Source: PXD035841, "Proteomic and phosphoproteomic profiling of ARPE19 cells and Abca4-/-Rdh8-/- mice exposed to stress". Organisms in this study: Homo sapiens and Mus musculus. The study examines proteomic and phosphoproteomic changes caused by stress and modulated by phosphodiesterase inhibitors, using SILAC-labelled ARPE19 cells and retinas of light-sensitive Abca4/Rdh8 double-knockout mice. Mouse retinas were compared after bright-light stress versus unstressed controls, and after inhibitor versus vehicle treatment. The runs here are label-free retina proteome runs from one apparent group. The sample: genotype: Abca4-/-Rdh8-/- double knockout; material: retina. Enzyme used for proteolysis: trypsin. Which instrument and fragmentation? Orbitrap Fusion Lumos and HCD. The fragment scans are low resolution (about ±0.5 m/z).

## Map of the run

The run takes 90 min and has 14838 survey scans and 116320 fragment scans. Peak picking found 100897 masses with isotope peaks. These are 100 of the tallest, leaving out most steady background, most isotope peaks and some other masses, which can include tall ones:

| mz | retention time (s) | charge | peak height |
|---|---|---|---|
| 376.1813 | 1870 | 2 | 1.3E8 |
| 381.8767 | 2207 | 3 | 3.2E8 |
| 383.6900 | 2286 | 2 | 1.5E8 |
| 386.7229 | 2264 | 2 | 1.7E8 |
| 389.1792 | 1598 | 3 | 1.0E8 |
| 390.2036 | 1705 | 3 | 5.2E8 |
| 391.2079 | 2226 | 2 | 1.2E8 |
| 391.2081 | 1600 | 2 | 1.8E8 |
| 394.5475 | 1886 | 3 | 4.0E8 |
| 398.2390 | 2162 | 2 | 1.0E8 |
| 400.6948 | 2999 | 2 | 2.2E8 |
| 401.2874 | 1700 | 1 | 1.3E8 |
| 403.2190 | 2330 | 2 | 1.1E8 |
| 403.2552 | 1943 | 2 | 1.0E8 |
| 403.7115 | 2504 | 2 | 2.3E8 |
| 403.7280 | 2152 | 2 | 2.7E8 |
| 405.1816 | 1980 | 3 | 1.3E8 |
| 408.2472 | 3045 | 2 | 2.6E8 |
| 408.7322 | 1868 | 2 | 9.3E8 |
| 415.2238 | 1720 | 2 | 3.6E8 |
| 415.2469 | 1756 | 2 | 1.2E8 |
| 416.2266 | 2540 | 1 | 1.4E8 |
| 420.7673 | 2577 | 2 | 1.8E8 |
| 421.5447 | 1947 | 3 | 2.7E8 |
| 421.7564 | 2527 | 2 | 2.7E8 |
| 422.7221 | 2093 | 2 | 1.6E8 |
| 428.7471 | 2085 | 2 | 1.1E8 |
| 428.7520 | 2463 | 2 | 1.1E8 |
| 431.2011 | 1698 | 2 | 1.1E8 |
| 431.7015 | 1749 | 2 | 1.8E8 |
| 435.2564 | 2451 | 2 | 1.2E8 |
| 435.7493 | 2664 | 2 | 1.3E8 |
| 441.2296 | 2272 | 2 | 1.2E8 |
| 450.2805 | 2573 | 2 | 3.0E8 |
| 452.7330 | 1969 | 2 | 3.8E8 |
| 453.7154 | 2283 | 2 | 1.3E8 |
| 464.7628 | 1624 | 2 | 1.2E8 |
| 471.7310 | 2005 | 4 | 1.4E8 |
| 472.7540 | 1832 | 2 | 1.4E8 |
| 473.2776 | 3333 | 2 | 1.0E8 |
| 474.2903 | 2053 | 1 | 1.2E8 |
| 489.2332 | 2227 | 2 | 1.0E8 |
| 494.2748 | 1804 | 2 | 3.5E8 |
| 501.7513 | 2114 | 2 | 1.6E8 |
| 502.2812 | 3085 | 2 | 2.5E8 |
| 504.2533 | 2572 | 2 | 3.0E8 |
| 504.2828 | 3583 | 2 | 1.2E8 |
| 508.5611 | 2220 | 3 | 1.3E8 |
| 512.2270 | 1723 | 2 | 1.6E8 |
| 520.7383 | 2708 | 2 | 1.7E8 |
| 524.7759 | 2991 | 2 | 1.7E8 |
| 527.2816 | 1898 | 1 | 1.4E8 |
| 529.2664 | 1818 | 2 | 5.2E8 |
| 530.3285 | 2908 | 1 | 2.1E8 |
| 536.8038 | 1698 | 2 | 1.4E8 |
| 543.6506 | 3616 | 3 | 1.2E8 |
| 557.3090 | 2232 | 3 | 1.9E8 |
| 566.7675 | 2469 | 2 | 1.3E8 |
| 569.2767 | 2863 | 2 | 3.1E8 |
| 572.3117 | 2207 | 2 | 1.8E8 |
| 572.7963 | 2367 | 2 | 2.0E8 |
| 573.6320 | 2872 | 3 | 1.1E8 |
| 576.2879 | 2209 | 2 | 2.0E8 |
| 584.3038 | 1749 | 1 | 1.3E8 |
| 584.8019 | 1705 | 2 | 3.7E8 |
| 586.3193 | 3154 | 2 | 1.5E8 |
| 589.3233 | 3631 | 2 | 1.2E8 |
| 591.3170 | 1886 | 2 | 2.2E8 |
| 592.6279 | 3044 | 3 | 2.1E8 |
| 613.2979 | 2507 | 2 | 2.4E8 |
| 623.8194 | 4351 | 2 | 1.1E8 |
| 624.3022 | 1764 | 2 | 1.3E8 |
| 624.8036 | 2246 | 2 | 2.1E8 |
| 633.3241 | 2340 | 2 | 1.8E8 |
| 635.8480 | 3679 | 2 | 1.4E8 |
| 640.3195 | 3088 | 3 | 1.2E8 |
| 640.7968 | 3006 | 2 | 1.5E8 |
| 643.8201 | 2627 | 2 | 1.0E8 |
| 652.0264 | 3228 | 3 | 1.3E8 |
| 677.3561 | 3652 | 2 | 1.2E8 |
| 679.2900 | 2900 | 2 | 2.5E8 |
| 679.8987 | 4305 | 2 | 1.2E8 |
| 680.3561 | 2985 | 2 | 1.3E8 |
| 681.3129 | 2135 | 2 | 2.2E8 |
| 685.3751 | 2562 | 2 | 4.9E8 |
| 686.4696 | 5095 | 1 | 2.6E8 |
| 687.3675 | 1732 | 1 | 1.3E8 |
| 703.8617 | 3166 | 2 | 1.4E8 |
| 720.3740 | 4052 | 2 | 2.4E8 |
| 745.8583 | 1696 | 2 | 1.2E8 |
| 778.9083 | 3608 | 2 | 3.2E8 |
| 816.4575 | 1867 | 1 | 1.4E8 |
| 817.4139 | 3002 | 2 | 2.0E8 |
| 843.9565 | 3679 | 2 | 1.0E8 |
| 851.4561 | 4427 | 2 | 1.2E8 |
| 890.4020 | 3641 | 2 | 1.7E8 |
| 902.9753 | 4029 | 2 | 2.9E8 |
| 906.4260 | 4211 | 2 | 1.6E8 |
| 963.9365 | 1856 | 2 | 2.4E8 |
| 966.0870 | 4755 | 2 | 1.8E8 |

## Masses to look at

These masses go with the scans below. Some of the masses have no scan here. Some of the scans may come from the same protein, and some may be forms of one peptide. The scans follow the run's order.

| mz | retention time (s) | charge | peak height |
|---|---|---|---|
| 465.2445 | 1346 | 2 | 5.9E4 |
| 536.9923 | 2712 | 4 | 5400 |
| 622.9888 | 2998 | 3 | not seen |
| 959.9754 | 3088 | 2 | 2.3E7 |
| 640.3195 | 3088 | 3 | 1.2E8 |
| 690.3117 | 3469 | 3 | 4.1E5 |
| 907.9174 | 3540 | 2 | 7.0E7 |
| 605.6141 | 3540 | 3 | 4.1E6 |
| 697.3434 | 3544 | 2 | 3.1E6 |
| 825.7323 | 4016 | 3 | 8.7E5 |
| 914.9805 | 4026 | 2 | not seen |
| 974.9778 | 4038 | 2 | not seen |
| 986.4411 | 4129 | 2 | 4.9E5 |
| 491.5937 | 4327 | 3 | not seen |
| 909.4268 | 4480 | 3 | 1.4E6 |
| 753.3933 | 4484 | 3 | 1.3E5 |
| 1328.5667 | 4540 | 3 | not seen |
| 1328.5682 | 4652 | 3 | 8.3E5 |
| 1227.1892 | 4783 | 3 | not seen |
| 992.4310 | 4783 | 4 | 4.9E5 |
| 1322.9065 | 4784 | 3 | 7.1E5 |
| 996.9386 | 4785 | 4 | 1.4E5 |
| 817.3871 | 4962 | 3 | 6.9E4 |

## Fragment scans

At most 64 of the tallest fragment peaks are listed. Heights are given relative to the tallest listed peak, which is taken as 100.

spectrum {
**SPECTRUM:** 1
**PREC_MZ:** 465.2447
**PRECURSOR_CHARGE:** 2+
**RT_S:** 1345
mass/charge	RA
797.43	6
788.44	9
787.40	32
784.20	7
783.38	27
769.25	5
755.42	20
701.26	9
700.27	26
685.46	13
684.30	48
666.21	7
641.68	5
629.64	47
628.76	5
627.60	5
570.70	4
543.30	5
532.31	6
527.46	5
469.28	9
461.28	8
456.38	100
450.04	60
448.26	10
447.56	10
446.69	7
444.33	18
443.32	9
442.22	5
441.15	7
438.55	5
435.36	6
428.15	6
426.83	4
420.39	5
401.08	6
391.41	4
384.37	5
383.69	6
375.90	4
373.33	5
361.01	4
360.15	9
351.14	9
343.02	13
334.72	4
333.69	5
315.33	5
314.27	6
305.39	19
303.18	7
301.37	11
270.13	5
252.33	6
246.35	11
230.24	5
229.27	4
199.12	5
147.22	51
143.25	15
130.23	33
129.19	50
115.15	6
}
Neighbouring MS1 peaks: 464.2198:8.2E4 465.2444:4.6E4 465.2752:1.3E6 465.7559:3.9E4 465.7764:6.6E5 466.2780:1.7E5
Explained peaks:
246.35,y2 +AR
303.18,y3 +G
461.28,y5 +AS
629.64,y7 +AP
700.27,y8 +A
787.40,y9 +S
143.25,b2 +AA
230.24,b3 +S
301.37,b4 +A
469.28,b6 +AP
684.30,b9 +ASG
755.42,b10 +A
229.27,y2-NH3
373.33,y4-NH3
443.32,y5-H2O
444.33,y5-NH3
115.15,a2
456.38,parent-H2O^2+
685.46,b9 isotope
701.26,y8 isotope
788.44,y9 isotope
Top candidate: AASAAPASGAR (fairly confident)
Protein: Guanine nucleotide-binding protein G(s) subunit alpha isoforms XLas (GNAS, Q5JWF2, Homo sapiens)

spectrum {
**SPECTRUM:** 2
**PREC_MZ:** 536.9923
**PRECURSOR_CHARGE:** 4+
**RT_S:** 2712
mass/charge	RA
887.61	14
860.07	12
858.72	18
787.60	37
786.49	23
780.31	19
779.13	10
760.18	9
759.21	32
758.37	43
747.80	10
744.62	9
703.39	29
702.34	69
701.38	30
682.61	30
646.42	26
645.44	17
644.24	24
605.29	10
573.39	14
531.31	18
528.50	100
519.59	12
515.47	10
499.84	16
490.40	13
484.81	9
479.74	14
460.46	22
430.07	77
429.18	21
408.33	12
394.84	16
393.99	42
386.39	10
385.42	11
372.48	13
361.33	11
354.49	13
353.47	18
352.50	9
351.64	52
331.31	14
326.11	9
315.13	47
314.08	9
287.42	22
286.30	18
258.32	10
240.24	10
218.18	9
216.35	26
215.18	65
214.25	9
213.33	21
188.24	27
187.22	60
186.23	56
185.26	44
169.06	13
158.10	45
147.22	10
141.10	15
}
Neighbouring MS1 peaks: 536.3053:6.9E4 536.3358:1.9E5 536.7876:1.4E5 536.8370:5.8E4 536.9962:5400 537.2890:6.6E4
Explained peaks:
147.22,y1 +K
701.38,y6
758.37,y7 +G
408.33,y8^2+ +G
187.22,b3^2+ +KDE
479.74,b9^2+
515.47,b10^2+ +A
887.61,b18^2+
Top candidate: KDENESSAPADGEGGSELQPK (fairly confident)
Protein: Telomeric repeat-binding factor 2 (TERF2, Q15554, Homo sapiens)

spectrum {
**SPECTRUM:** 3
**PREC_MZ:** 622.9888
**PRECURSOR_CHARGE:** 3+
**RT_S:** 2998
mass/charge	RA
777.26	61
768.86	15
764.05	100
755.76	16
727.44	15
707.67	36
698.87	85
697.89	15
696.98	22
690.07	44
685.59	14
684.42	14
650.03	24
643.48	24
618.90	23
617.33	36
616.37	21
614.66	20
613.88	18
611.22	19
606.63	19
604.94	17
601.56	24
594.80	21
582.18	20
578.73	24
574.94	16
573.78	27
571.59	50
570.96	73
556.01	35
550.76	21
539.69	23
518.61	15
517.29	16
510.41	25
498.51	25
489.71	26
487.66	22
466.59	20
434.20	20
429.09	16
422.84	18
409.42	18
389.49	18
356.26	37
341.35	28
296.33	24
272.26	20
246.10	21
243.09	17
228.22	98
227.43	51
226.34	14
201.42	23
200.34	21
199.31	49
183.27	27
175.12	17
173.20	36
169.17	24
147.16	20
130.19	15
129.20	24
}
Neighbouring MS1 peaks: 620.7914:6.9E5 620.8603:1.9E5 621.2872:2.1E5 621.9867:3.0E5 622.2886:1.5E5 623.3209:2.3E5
Explained peaks:
175.12,y1 +R
173.20,y3^2+ +AV
578.73,y10^2+
643.48,y11^2+ +E
707.67,y12^2+ +Q
764.05,y13^2+ +L
228.22,b2 +LN
341.35,b3 +I
617.33,parent-H2O^3+
Top candidate: LNILQEGHSQC[+57.0215]LEAVR (fairly confident)
Protein: Ankyrin repeat domain-containing protein 54 (Ankrd54, Q91WK7)

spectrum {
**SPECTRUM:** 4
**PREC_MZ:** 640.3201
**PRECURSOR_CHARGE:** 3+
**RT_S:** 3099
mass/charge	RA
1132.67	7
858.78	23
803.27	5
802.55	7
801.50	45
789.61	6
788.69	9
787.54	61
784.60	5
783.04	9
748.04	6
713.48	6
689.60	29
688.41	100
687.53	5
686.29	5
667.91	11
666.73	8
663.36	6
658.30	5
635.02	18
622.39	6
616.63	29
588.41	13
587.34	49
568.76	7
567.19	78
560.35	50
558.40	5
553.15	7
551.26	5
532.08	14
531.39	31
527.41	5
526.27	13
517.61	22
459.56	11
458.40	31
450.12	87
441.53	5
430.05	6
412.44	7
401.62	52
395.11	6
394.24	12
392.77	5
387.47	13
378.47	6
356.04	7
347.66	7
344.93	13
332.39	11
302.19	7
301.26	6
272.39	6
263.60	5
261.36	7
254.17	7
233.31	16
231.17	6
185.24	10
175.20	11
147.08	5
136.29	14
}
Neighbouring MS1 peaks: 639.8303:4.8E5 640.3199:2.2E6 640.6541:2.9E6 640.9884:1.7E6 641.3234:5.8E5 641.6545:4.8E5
Explained peaks:
175.20,y1 +R
387.47,y3 +IV
458.40,y4 +A
587.34,y5 +E
688.41,y6 +T
344.93,y6^2+
787.54,y7 +V
858.78,y8 +A
430.05,y8^2+
254.17,b2 +RP
412.44,b4 +SA
526.27,b5 +N
686.29,b6 +C[+57.0215]
801.50,b7 +D
401.62,b7^2+
450.12,b8^2+ +P
531.39,b9^2+ +Y
1132.67,b10 +A
567.19,b10^2+
616.63,b11^2+ +V
666.73,b12^2+ +T
394.24,b4-H2O or y7^2+
136.29,imm(Y)
459.56,y4 isotope
527.41,b5 isotope
588.41,y5 isotope
689.60,y6 isotope
788.69,y7 isotope
802.55,b7 isotope
Top candidate: RPSANC[+57.0215]DPYAVTEAIVR (confident)
Protein: Glutamine synthetase (Glul, P15105)

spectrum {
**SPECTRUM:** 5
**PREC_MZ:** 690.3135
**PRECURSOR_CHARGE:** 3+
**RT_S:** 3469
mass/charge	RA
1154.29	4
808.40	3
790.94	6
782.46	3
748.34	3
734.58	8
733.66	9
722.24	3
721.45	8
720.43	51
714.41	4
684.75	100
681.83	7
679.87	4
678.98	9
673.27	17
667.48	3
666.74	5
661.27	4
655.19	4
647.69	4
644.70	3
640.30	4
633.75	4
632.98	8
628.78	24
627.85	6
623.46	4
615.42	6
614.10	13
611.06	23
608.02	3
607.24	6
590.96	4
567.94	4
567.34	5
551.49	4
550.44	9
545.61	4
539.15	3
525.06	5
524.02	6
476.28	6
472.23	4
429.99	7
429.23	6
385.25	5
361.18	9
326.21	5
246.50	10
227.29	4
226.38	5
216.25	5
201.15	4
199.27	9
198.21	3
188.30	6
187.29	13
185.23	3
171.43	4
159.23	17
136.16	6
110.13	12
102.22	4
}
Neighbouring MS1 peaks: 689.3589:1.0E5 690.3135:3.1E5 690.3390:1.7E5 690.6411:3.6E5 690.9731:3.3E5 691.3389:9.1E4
Explained peaks:
623.46,y5
720.43,y6 +P
361.18,y6^2+
567.34,y9^2+ +YLH
632.98,y10^2+ +M
733.66,y12^2+ +SD
790.94,y13^2+ +N
216.25,b2 +QS
550.44,b10^2+
199.27,b2-NH3
472.23,b5-NH3
673.27,b7-NH3
684.75,parent-H2O^3+
110.13,imm(H)
136.16,imm(Y)
721.45,y6 isotope
Top candidate: QSEGSNSDMYLHPVAMFR (confident)
Protein: Glutamine synthetase (Glul, P15105)

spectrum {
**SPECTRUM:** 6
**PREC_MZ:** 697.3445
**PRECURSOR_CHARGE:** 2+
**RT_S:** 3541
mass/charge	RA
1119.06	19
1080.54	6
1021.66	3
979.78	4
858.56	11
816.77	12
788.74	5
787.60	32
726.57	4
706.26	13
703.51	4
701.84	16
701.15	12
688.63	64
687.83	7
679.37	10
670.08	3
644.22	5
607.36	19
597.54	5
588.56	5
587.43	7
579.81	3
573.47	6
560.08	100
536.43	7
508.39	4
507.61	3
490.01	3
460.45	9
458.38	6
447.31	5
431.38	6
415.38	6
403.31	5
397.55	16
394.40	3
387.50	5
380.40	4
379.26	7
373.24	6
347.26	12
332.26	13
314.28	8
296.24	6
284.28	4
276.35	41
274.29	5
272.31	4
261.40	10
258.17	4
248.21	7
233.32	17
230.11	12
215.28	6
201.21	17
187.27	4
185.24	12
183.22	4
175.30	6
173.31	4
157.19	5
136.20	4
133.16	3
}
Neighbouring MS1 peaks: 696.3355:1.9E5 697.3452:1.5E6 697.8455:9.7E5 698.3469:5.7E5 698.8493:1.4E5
Against scan 4, this peptide measures about 525.26 Da lighter. Shared peaks include that scan's y1, y3, y4, y5, y7 and y8. Moved by the same mass: scan 4's b7 to 276.35 (b2 here), b10 to 607.36 (b5 here).
Explained peaks:
175.30,y1 +R
274.29,y2 +V
387.50,y3 +I
458.38,y4 +A
587.43,y5 +E
787.60,y7 +VT
394.40,y7^2+
858.56,y8 +A
1021.66,y9 +Y
560.08,y10^2+ +P
276.35,b2 +C[+57.0215]D
373.24,b3 +P
536.43,b4 +Y
607.36,b5 +A
706.26,b6 +V
157.19,y1-H2O
258.17,b2-H2O
133.16,a1
248.21,a2
508.39,a4
136.20,imm(Y)
788.74,y7 isotope
Top candidate: C[+57.0215]DPYAVTEAIVR (confident)
Protein: Glutamine synthetase (Glul, P15105)

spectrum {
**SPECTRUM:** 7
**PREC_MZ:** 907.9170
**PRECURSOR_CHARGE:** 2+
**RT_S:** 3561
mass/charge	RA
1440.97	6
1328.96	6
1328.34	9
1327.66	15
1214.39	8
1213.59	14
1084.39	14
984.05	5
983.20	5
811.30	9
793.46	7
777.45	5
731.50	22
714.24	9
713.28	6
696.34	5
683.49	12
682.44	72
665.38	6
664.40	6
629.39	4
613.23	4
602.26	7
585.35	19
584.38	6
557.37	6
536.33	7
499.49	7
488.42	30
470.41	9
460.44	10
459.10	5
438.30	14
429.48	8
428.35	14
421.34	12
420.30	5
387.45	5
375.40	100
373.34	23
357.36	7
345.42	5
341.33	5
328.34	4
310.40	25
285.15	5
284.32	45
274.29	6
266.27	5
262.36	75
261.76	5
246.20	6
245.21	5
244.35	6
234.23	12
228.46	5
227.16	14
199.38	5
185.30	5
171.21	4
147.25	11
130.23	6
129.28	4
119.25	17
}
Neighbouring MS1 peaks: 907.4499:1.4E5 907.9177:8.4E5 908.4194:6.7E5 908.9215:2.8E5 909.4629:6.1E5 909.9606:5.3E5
Explained peaks:
147.25,y1 +K
310.40,y2 +Y
438.30,y3 +Q
682.44,y5 +PF
811.30,y6 +E
1084.39,y9 +TGD
1213.59,y10 +E
1327.66,y11 +N
777.45,y13^2+ +LL
262.36,b2 +TC[+57.0215]
375.40,b3 +L
488.42,b4 +L
602.26,b5 +N
731.50,b6 +E
129.28,y1-H2O
130.23,y1-NH3
420.30,y3-H2O
421.34,y3-NH3
665.38,y5-NH3
793.46,y6-H2O
244.35,b2-H2O
357.36,b3-H2O
470.41,b4-H2O
584.38,b5-H2O
713.28,b6-H2O
714.24,b6-NH3
234.23,a2
460.44,a4
585.35,y4 or b5-NH3
683.49,y5 isotope
Top candidate: TC[+57.0215]LLNETGDEPFQYK (confident)
Protein: Glutamine synthetase (Glul, P15105)

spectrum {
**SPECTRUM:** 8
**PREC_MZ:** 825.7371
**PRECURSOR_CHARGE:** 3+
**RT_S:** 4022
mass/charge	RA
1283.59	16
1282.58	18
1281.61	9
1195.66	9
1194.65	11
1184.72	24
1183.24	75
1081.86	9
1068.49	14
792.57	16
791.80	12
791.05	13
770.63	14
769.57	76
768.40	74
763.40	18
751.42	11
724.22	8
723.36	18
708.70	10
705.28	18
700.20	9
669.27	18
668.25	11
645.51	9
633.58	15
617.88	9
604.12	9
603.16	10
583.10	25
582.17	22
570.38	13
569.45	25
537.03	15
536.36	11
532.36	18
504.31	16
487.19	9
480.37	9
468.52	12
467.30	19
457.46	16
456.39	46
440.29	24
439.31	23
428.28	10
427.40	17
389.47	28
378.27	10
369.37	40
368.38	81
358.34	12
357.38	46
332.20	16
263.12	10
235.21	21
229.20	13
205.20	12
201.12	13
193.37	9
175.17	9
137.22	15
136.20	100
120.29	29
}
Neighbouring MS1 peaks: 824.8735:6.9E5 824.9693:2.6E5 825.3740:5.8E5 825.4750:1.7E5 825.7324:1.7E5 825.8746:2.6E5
Explained peaks:
175.17,y1 +R
532.36,y5
603.16,y6 +A
763.40,y7 +C[+57.0215]
537.03,y10^2+ +PVI
332.20,b3 +VMT
705.28,b6 +IPY
427.40,b4-H2O
136.20,imm(Y)
Top candidate: VMTIPYQPMPASSPVIC[+57.0215]AGGQDR (tentative)
Protein: Poly(rC)-binding protein 1 (Pcbp1, P60335), if the peptide is right

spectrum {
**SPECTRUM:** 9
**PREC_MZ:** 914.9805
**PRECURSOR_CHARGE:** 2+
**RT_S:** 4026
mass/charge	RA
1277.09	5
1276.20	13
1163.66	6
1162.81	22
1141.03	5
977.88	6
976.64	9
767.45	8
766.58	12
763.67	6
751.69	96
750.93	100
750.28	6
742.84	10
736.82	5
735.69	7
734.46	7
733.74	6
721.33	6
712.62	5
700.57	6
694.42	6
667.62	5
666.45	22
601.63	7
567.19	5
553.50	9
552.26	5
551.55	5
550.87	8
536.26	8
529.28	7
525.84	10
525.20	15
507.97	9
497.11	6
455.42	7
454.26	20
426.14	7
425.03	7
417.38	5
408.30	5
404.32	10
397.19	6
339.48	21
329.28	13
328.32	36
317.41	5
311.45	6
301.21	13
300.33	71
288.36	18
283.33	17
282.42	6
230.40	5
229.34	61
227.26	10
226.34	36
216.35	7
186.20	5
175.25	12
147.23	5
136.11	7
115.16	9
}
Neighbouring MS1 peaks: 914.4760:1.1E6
Explained peaks:
147.23,y1 +K
317.41,y3 +GL
404.32,y4 +S
551.55,y5 +F
766.58,y7 +SQ
976.64,y9 +PI
1162.81,y11 +DA
750.93,y14^2+ +PQL
115.16,b2 +GG
229.34,b3 +N
328.32,b4 +V
553.50,b6 +PQ
666.45,b7 +L
311.45,b4-NH3
408.30,b5-NH3
536.26,b6-NH3
763.67,b8-H2O
300.33,a4 or y3-NH3
667.62,b7 isotope
1163.66,y11 isotope
Top candidate: GGNVPQLDAPISQFSGLK isolated at M+1 (fairly confident)
Protein: Calcium-dependent secretion activator 1 (Cadps, Q80TJ1)

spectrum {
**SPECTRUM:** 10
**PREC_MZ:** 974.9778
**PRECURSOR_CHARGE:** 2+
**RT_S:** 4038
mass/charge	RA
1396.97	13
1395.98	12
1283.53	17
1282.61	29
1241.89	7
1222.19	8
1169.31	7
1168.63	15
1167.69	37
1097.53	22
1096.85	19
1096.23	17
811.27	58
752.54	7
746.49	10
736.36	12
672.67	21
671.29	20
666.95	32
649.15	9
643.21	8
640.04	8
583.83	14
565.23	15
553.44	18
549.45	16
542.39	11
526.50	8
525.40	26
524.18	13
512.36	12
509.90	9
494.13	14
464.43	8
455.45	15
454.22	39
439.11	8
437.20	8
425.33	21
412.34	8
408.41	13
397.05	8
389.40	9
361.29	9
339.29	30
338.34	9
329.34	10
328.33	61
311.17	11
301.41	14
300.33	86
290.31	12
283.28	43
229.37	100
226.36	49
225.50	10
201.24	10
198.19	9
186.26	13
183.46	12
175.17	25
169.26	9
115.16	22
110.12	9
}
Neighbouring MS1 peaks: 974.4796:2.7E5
Explained peaks:
175.17,y1 +R
290.31,y2 +D
361.29,y3 +A
524.18,y4 +Y
671.29,y5 +F
1097.53,y9
549.45,y9^2+
1396.97,y12 +LDA
811.27,y14^2+ +PQ
115.16,b2 +GG
229.37,b3 +N
328.33,b4 +V
425.33,b5 +P
553.44,b6 +Q
311.17,b4-NH3
408.41,b5-NH3
201.24,a3
300.33,a4
525.40,a6
Top candidate: GGNVPQLDAPISQ[+0.9840]FYADR (leaning) / GGNVPQLDAPISQFYADR isolated at M+1 (doubtful)
A deamidated peptide is hard to tell from a heavier isotope of the unmodified one.
Protein: a variant or close relative of Calcium-dependent secretion activator 1 (Cadps, Q80TJ1)

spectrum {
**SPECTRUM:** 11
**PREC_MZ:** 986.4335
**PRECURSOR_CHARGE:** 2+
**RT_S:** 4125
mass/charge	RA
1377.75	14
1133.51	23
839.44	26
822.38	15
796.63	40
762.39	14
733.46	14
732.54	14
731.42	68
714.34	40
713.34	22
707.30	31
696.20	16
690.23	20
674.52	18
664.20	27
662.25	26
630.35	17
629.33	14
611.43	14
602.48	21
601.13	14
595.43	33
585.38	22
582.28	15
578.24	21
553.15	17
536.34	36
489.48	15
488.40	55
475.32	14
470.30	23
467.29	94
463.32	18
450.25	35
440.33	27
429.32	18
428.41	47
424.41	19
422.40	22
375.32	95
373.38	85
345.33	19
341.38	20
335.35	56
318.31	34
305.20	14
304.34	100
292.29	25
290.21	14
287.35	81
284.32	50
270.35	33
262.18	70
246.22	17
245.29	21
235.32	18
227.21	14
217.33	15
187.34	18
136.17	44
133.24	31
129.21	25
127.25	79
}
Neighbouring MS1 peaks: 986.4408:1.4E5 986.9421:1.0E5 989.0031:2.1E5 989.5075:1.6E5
Relative to scan 7, this peptide measures about 157.03 Da heavier. The peaks in common include scan 7's b2, b3, b4, b5 and b6. Shifted by that mass: that scan's y1 to 304.34 (y2 here), y2 to 467.29 (y3 here), y3 to 595.43 (y4 here), y5 to 839.44 (y6 here).
Explained peaks:
133.24,y1 +N
304.34,y2 +K[+43.0058]
467.29,y3 +Y
595.43,y4 +Q
839.44,y6 +PF
262.18,b2 +TC[+57.0215]
375.32,b3 +L
488.40,b4 +L
602.48,b5 +N
731.42,b6 +E
1133.51,b10
1377.75,b12 +PF
470.30,b4-H2O
585.38,b5-NH3
714.34,b6-NH3
136.17,imm(Y)
489.48,b4 isotope
732.54,b6 isotope
Top candidate: TC[+57.0215]LLNETGDEPFQYK[+43.0058]N (fairly confident)
Protein: Glutamine synthetase (Glul, P15105)

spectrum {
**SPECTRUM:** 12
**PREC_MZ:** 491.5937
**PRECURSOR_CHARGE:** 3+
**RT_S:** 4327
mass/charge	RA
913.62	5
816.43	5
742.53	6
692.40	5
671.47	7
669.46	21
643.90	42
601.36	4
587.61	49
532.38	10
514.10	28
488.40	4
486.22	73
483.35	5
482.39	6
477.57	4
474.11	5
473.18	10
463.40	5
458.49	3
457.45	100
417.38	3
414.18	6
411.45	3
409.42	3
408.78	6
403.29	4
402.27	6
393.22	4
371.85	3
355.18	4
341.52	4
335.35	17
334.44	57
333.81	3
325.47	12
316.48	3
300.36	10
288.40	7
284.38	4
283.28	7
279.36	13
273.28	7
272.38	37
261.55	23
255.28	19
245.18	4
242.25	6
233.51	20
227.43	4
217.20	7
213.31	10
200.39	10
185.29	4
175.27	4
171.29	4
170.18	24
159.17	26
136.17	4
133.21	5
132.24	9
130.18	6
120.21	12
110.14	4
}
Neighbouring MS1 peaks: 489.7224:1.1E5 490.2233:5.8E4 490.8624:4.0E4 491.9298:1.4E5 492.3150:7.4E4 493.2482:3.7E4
Explained peaks:
175.27,y1 +R
288.40,y2 +L
417.38,y3 +E
532.38,y4 +D
669.46,y5 +H
816.43,y6 +F
408.78,y6^2+
913.62,y7 +P
457.45,y7^2+
514.10,y8^2+ +L
587.61,y9^2+ +F
643.90,y10^2+ +L
300.36,b2 +WL
272.38,a2
110.14,imm(H)
120.21,imm(F)
159.17,imm(W)
Top candidate: WLFLPFHDELR (confident)
Protein: Nucleoredoxin-like protein 1 (Nxnl1, Q8VC33)

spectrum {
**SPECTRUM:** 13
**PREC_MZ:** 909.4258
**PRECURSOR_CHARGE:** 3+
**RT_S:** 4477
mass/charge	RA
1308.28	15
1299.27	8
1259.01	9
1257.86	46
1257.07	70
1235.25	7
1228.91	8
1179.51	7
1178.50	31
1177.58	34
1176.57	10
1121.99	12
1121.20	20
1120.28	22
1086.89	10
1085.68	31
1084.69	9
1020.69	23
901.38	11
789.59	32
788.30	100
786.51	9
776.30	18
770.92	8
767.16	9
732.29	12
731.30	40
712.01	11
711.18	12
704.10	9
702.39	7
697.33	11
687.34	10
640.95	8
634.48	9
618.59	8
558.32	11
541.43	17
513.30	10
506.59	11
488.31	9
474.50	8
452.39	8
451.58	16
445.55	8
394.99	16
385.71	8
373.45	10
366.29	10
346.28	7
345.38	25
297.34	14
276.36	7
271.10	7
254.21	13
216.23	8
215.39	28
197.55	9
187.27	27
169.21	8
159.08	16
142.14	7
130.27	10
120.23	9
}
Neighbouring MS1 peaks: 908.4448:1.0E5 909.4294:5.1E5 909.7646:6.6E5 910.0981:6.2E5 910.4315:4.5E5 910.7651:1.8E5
Explained peaks: no ion series assigned
Top candidate: no reliable match

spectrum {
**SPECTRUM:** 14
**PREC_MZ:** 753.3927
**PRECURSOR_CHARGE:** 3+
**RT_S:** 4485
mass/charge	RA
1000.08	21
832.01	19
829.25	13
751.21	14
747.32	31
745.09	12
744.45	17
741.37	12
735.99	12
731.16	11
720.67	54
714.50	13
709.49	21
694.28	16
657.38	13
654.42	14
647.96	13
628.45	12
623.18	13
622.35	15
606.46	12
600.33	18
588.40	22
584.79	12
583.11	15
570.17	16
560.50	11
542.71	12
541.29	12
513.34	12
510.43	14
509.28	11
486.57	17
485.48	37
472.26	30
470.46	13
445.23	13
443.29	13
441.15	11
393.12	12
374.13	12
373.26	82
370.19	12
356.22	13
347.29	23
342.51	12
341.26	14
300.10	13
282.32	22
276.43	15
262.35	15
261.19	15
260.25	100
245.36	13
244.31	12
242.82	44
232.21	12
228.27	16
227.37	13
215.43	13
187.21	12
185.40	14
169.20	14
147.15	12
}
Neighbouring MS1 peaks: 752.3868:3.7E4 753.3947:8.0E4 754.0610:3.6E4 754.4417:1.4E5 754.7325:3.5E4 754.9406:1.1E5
Explained peaks:
147.15,y1 +K
347.29,y3 +AE
694.28,y6 +SFI
260.25,b2 +VC[+57.0215]
373.26,b3 +L
472.26,b4 +V
600.33,b5 +Q
657.38,b6 +G
443.29,y4-NH3
232.21,a2
741.37,b7-NH3 or y14-H2O^2+
747.32,parent-H2O^3+
374.13,b3 isotope
Top candidate: VC[+57.0215]LVQGTAEALNAVHSFIAEK isolated at M+1 (tentative) / VC[+57.0215]LVQGTAEALN[+0.9840]AVHSFIAEK (doubtful) / VC[+57.0215]LVQ[+0.9840]GTAEALNAVHSFIAEK (doubtful)
Protein: RNA-binding protein Nova-2 (Nova2, A0A1W2P872)

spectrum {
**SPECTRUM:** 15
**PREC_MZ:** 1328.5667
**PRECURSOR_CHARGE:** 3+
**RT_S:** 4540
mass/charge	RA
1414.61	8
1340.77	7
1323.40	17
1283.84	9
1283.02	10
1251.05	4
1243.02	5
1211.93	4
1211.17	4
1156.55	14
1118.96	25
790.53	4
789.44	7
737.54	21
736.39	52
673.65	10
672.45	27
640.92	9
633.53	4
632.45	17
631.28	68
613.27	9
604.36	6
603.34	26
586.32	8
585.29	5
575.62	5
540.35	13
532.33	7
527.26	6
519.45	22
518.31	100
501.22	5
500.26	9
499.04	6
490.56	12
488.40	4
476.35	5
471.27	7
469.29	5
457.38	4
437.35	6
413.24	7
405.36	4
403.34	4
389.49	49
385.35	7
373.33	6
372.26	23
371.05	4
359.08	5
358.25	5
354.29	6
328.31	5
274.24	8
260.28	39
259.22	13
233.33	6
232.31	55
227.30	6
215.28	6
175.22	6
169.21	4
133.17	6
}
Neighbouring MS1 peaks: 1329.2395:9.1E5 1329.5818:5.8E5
Explained peaks:
175.22,y1 +R
469.29,y3 +M[+15.9949]F
540.35,y4 +A
736.39,y6 +PV
437.35,y7^2+ +H
575.62,y9^2+ +YL
640.92,y10^2+ +M
1211.17,y21^2+
1283.02,y23^2+ +GS
1340.77,y24^2+ +D
1118.96,y29^3+
1156.55,y30^3+ +L
260.28,b2 +C[+57.0215]V
389.49,b3 +E
518.31,b4 +E
631.28,b5 +L
372.26,b3-NH3
500.26,b4-H2O
613.27,b5-H2O
133.17,a1
232.31,a2
603.34,a5
373.33,b3-NH3 isotope
519.45,b4 isotope
632.45,b5 isotope
737.54,y6 isotope
Top candidate: C[+57.0215]VEELPEWNFDGSSTFQSEGSN[+0.9840]SDMYLHPVAM[+15.9949]FR (tentative) / C[+57.0215]VEELPEWNFDGSSTFQ[+0.9840]SEGSNSDMYLHPVAM[+15.9949]FR (doubtful)
The site of the modification is ambiguous.
Protein: Glutamine synthetase (Glul, P15105), if the peptide is right

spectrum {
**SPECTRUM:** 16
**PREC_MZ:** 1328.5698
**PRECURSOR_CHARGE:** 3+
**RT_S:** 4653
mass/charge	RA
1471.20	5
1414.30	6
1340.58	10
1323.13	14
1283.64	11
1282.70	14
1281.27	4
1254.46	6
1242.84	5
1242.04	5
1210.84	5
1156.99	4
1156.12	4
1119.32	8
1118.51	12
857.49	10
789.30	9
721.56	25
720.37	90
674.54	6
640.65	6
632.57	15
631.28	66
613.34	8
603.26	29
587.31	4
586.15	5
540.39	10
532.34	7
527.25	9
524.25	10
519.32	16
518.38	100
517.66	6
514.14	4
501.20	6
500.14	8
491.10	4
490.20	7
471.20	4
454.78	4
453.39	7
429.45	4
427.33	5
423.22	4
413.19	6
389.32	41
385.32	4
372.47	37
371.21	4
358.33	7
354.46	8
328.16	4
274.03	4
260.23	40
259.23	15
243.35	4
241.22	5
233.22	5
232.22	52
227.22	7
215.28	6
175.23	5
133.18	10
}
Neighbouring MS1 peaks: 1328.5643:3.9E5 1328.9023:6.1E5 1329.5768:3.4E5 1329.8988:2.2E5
Explained peaks:
175.23,y1 +R
453.39,y3 +MF
227.22,y3^2+
524.25,y4 +A
720.37,y6 +PV
1340.58,y24^2+
1414.30,y25^2+ +F
1471.20,y26^2+ +N
1118.51,y29^3+ +PEW
260.23,b2 +C[+57.0215]V
389.32,b3 +E
518.38,b4 +E
631.28,b5 +L
371.21,b3-H2O
613.34,b5-H2O
133.18,a1
232.22,a2
603.26,a5
857.49,y7 or b7
519.32,b4 isotope
721.56,y6 isotope
Top candidate: C[+57.0215]VEELPEWNFDGSSTFQSEGSN[+0.9840]SDM[+15.9949]YLHPVAMFR (doubtful) / C[+57.0215]VEELPEWNFDGSSTFQ[+0.9840]SEGSNSDM[+15.9949]YLHPVAMFR (doubtful)
The site of the modification is ambiguous.
Protein: Glutamine synthetase (Glul, P15105), if the peptide is right

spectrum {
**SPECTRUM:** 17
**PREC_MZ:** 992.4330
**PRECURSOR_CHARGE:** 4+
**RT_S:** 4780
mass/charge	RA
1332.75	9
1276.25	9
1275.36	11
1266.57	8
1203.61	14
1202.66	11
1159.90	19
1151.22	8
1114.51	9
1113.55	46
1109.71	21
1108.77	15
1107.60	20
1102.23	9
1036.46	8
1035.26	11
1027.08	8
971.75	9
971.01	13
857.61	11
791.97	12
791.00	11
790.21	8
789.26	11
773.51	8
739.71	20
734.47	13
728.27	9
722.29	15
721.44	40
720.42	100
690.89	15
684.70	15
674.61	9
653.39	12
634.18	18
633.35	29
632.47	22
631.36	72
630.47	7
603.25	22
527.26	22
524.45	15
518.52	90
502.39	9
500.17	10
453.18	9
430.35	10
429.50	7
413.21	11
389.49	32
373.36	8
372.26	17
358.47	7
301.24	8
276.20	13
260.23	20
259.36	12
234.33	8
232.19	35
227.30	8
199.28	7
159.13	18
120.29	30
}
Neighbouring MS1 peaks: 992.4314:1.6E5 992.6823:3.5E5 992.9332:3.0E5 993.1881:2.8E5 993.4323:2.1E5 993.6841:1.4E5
Explained peaks:
453.18,y3 +MFR
227.30,y3^2+
524.45,y4 +A
720.42,y6 +PV
857.61,y7 +H
791.00,y13^2+
971.01,y17^2+
1035.26,y18^2+ +Q
739.71,y19^3+ +F
1202.66,y21^2+ +ST
260.23,b2 +C[+57.0215]V
389.49,b3 +E
518.52,b4 +E
631.36,b5 +L
728.27,b6 +P
232.19,a2
120.29,imm(F)
159.13,imm(W)
632.47,b5 isotope
721.44,y6 isotope
Top candidate: C[+57.0215]VEELPEWNFDGSSTFQSEGSNSDMYLHPVAMFR (confident)
Protein: Glutamine synthetase (Glul, P15105)

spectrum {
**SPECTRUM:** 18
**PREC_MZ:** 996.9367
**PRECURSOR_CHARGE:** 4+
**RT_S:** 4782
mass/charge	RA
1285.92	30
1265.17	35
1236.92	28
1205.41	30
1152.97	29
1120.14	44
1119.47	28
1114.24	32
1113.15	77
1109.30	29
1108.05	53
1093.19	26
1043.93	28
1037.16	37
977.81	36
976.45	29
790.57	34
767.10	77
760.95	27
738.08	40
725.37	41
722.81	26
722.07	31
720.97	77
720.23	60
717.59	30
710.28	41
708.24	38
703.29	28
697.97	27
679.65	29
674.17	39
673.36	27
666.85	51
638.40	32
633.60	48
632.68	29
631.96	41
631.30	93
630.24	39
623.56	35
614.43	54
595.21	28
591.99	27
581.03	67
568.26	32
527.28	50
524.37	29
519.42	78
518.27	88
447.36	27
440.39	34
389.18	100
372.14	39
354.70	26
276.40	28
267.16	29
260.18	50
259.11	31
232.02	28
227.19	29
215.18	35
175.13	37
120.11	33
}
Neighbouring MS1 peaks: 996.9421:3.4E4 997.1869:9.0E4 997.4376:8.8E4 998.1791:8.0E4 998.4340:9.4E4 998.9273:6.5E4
Explained peaks:
175.13,y1 +R
227.19,y3^2+ +MF
524.37,y4 +A
697.97,y11^2+
260.18,b2 +C[+57.0215]V
389.18,b3 +E
518.27,b4 +E
631.30,b5 +L
1113.15,b19-H2O^2+
120.11,imm(F)
Top candidate: C[+57.0215]VEELPEWNFDGSSTFQSEGSNSNM[+15.9949]YLHPVAMFR isolated at M+3 (tentative) / C[+57.0215]VEELP[+15.9949]EWNFDGSSTFQSEGSNSNMYLHPVAMFR isolated at M+3 (doubtful) / C[+57.0215]VEELPEWN[+0.9840]FDGSSTFQSEGSNSNM[+15.9949]YLHPVAMFR isolated at M+2 (doubtful)
Protein: a variant or close relative of Glutamine synthetase (Glul, P15105), if the peptide is right

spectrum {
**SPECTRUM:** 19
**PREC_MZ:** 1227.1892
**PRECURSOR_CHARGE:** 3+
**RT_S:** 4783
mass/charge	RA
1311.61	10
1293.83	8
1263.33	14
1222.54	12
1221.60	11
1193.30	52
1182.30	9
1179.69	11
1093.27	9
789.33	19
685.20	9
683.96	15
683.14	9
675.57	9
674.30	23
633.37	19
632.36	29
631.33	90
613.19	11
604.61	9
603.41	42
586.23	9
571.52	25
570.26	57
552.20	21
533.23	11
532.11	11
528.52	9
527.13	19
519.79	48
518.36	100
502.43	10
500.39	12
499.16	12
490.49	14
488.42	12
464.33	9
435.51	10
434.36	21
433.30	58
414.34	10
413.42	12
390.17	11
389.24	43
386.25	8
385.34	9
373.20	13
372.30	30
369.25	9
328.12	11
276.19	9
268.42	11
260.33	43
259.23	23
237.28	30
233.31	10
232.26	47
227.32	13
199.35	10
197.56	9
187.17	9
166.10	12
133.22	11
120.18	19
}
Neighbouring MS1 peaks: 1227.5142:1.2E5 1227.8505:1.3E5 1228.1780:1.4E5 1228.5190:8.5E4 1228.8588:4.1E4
Relative to scan 17, the neutral mass is about 287.16 Da lighter. Shared peaks include that scan's b2, b3, b4 and b5. Shifted by that mass: that scan's y3 to 166.10 (y1 here), y4 to 237.28 (y2 here), y6 to 433.30 (y4 here), y7 to 570.26 (y5 here).
Explained peaks:
166.10,y1 +M[+15.9949]
237.28,y2 +A
433.30,y4 +PV
570.26,y5 +H
1179.69,y10
1293.83,y11 +N
260.33,b2 +C[+57.0215]V
389.24,b3 +E
518.36,b4 +E
631.33,b5 +L
133.22,a1
232.26,a2
603.41,a5
1221.60,parent-H2O^3+
120.18,imm(F)
390.17,b3 isotope
434.36,y4 isotope
632.36,b5 isotope
Top candidate: C[+57.0215]VEELPEWNFDGSSTFQSEGSNSDMYLHPVAM[+15.9949] (fairly confident)
Protein: Glutamine synthetase (Glul, P15105)

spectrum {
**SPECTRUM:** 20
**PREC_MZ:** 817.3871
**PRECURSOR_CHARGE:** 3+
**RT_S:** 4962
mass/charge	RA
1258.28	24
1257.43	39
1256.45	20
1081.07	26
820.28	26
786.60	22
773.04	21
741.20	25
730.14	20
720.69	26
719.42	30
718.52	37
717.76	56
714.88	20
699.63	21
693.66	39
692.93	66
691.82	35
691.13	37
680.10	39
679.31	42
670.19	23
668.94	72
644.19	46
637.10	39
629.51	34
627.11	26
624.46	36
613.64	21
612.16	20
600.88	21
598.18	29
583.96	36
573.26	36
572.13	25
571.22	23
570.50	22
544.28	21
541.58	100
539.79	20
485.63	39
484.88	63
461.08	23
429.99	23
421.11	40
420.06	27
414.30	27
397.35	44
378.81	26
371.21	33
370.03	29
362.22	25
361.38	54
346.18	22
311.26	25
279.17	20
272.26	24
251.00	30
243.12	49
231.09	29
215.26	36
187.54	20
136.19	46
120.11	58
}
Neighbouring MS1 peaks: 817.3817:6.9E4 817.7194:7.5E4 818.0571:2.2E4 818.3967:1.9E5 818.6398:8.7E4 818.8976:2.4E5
Explained peaks:
361.38,y3 +GER
1256.45,y10
243.12,b2 +LE
644.19,b6
741.20,b7 +P
541.58,b10^2+ +VQL
598.18,b11^2+ +I
679.31,b12^2+ +Y
215.26,a2
272.26,a3
120.11,imm(F)
136.19,imm(Y)
Top candidate: LEGDDNPVQLIYFVENQDGER (fairly confident)
Protein: UPF0606 protein KIAA1549 (Kiaa1549, Q68FD9)

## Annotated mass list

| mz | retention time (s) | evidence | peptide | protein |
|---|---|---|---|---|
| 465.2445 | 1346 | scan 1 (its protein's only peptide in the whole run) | AASAAPASGAR | GNAS (rests on one peptide) |
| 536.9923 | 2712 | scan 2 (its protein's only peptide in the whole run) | KDENESSAPADGEGGSELQPK | TERF2 (rests on one peptide) |
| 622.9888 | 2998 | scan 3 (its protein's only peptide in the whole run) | LNILQEGHSQC[+57.0215]LEAVR | Ankrd54 (rests on one peptide) |
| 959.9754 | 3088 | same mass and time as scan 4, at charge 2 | RPSANC[+57.0215]DPYAVTEAIVR | Glul |
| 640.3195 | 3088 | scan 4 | RPSANC[+57.0215]DPYAVTEAIVR | Glul |
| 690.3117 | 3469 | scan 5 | QSEGSNSDMYLHPVAMFR | Glul |
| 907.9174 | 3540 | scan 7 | TC[+57.0215]LLNETGDEPFQYK | Glul |
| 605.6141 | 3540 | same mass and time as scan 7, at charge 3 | TC[+57.0215]LLNETGDEPFQYK | Glul |
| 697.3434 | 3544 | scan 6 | C[+57.0215]DPYAVTEAIVR | Glul |
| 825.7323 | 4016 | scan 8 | VMTIPYQPMPASSPVIC[+57.0215]AGGQDR (only a guess) | Pcbp1, if the peptide is right |
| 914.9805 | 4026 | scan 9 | GGNVPQLDAPISQFSGLK isolated at M+1 | Cadps |
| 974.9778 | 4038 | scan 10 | GGNVPQLDAPISQ[+0.9840]FYADR (uncertain) | a variant or close relative of Cadps |
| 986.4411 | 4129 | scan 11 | TC[+57.0215]LLNETGDEPFQYK[+43.0058]N | Glul |
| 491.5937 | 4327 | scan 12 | WLFLPFHDELR | Nxnl1 |
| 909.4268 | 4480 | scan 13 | no label | - |
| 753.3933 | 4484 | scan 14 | VC[+57.0215]LVQGTAEALNAVHSFIAEK isolated at M+1 (modification uncertain) | Nova2 |
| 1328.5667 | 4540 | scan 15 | C[+57.0215]VEELPEWNFDGSSTFQSEGSN[+0.9840]SDMYLHPVAM[+15.9949]FR (only a guess) | Glul, if the peptide is right |
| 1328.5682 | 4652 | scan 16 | C[+57.0215]VEELPEWNFDGSSTFQSEGSN[+0.9840]SDM[+15.9949]YLHPVAMFR (only a guess) | Glul, if the peptide is right |
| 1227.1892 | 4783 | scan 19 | C[+57.0215]VEELPEWNFDGSSTFQSEGSNSDMYLHPVAM[+15.9949] | Glul |
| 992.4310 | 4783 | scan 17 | C[+57.0215]VEELPEWNFDGSSTFQSEGSNSDMYLHPVAMFR | Glul |
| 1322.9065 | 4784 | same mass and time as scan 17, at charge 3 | C[+57.0215]VEELPEWNFDGSSTFQSEGSNSDMYLHPVAMFR | Glul |
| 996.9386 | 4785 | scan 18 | C[+57.0215]VEELPEWNFDGSSTFQSEGSNSNM[+15.9949]YLHPVAMFR isolated at M+3 (uncertain) | a variant or close relative of Glul, if the peptide is right |
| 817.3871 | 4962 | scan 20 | LEGDDNPVQLIYFVENQDGER | Kiaa1549 |

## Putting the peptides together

- Scans 4, 5, 6, 7, 11, 17 and 19: 7 peptides of Glutamine synthetase (Glul, P15105). These scans cover residues 53-86 and 341-373 of its 373 residues. Scans 15, 16 and 18 may belong here too.
- Scans 9 and 10: 2 peptides of Calcium-dependent secretion activator 1 (Cadps, Q80TJ1) or of its close relatives.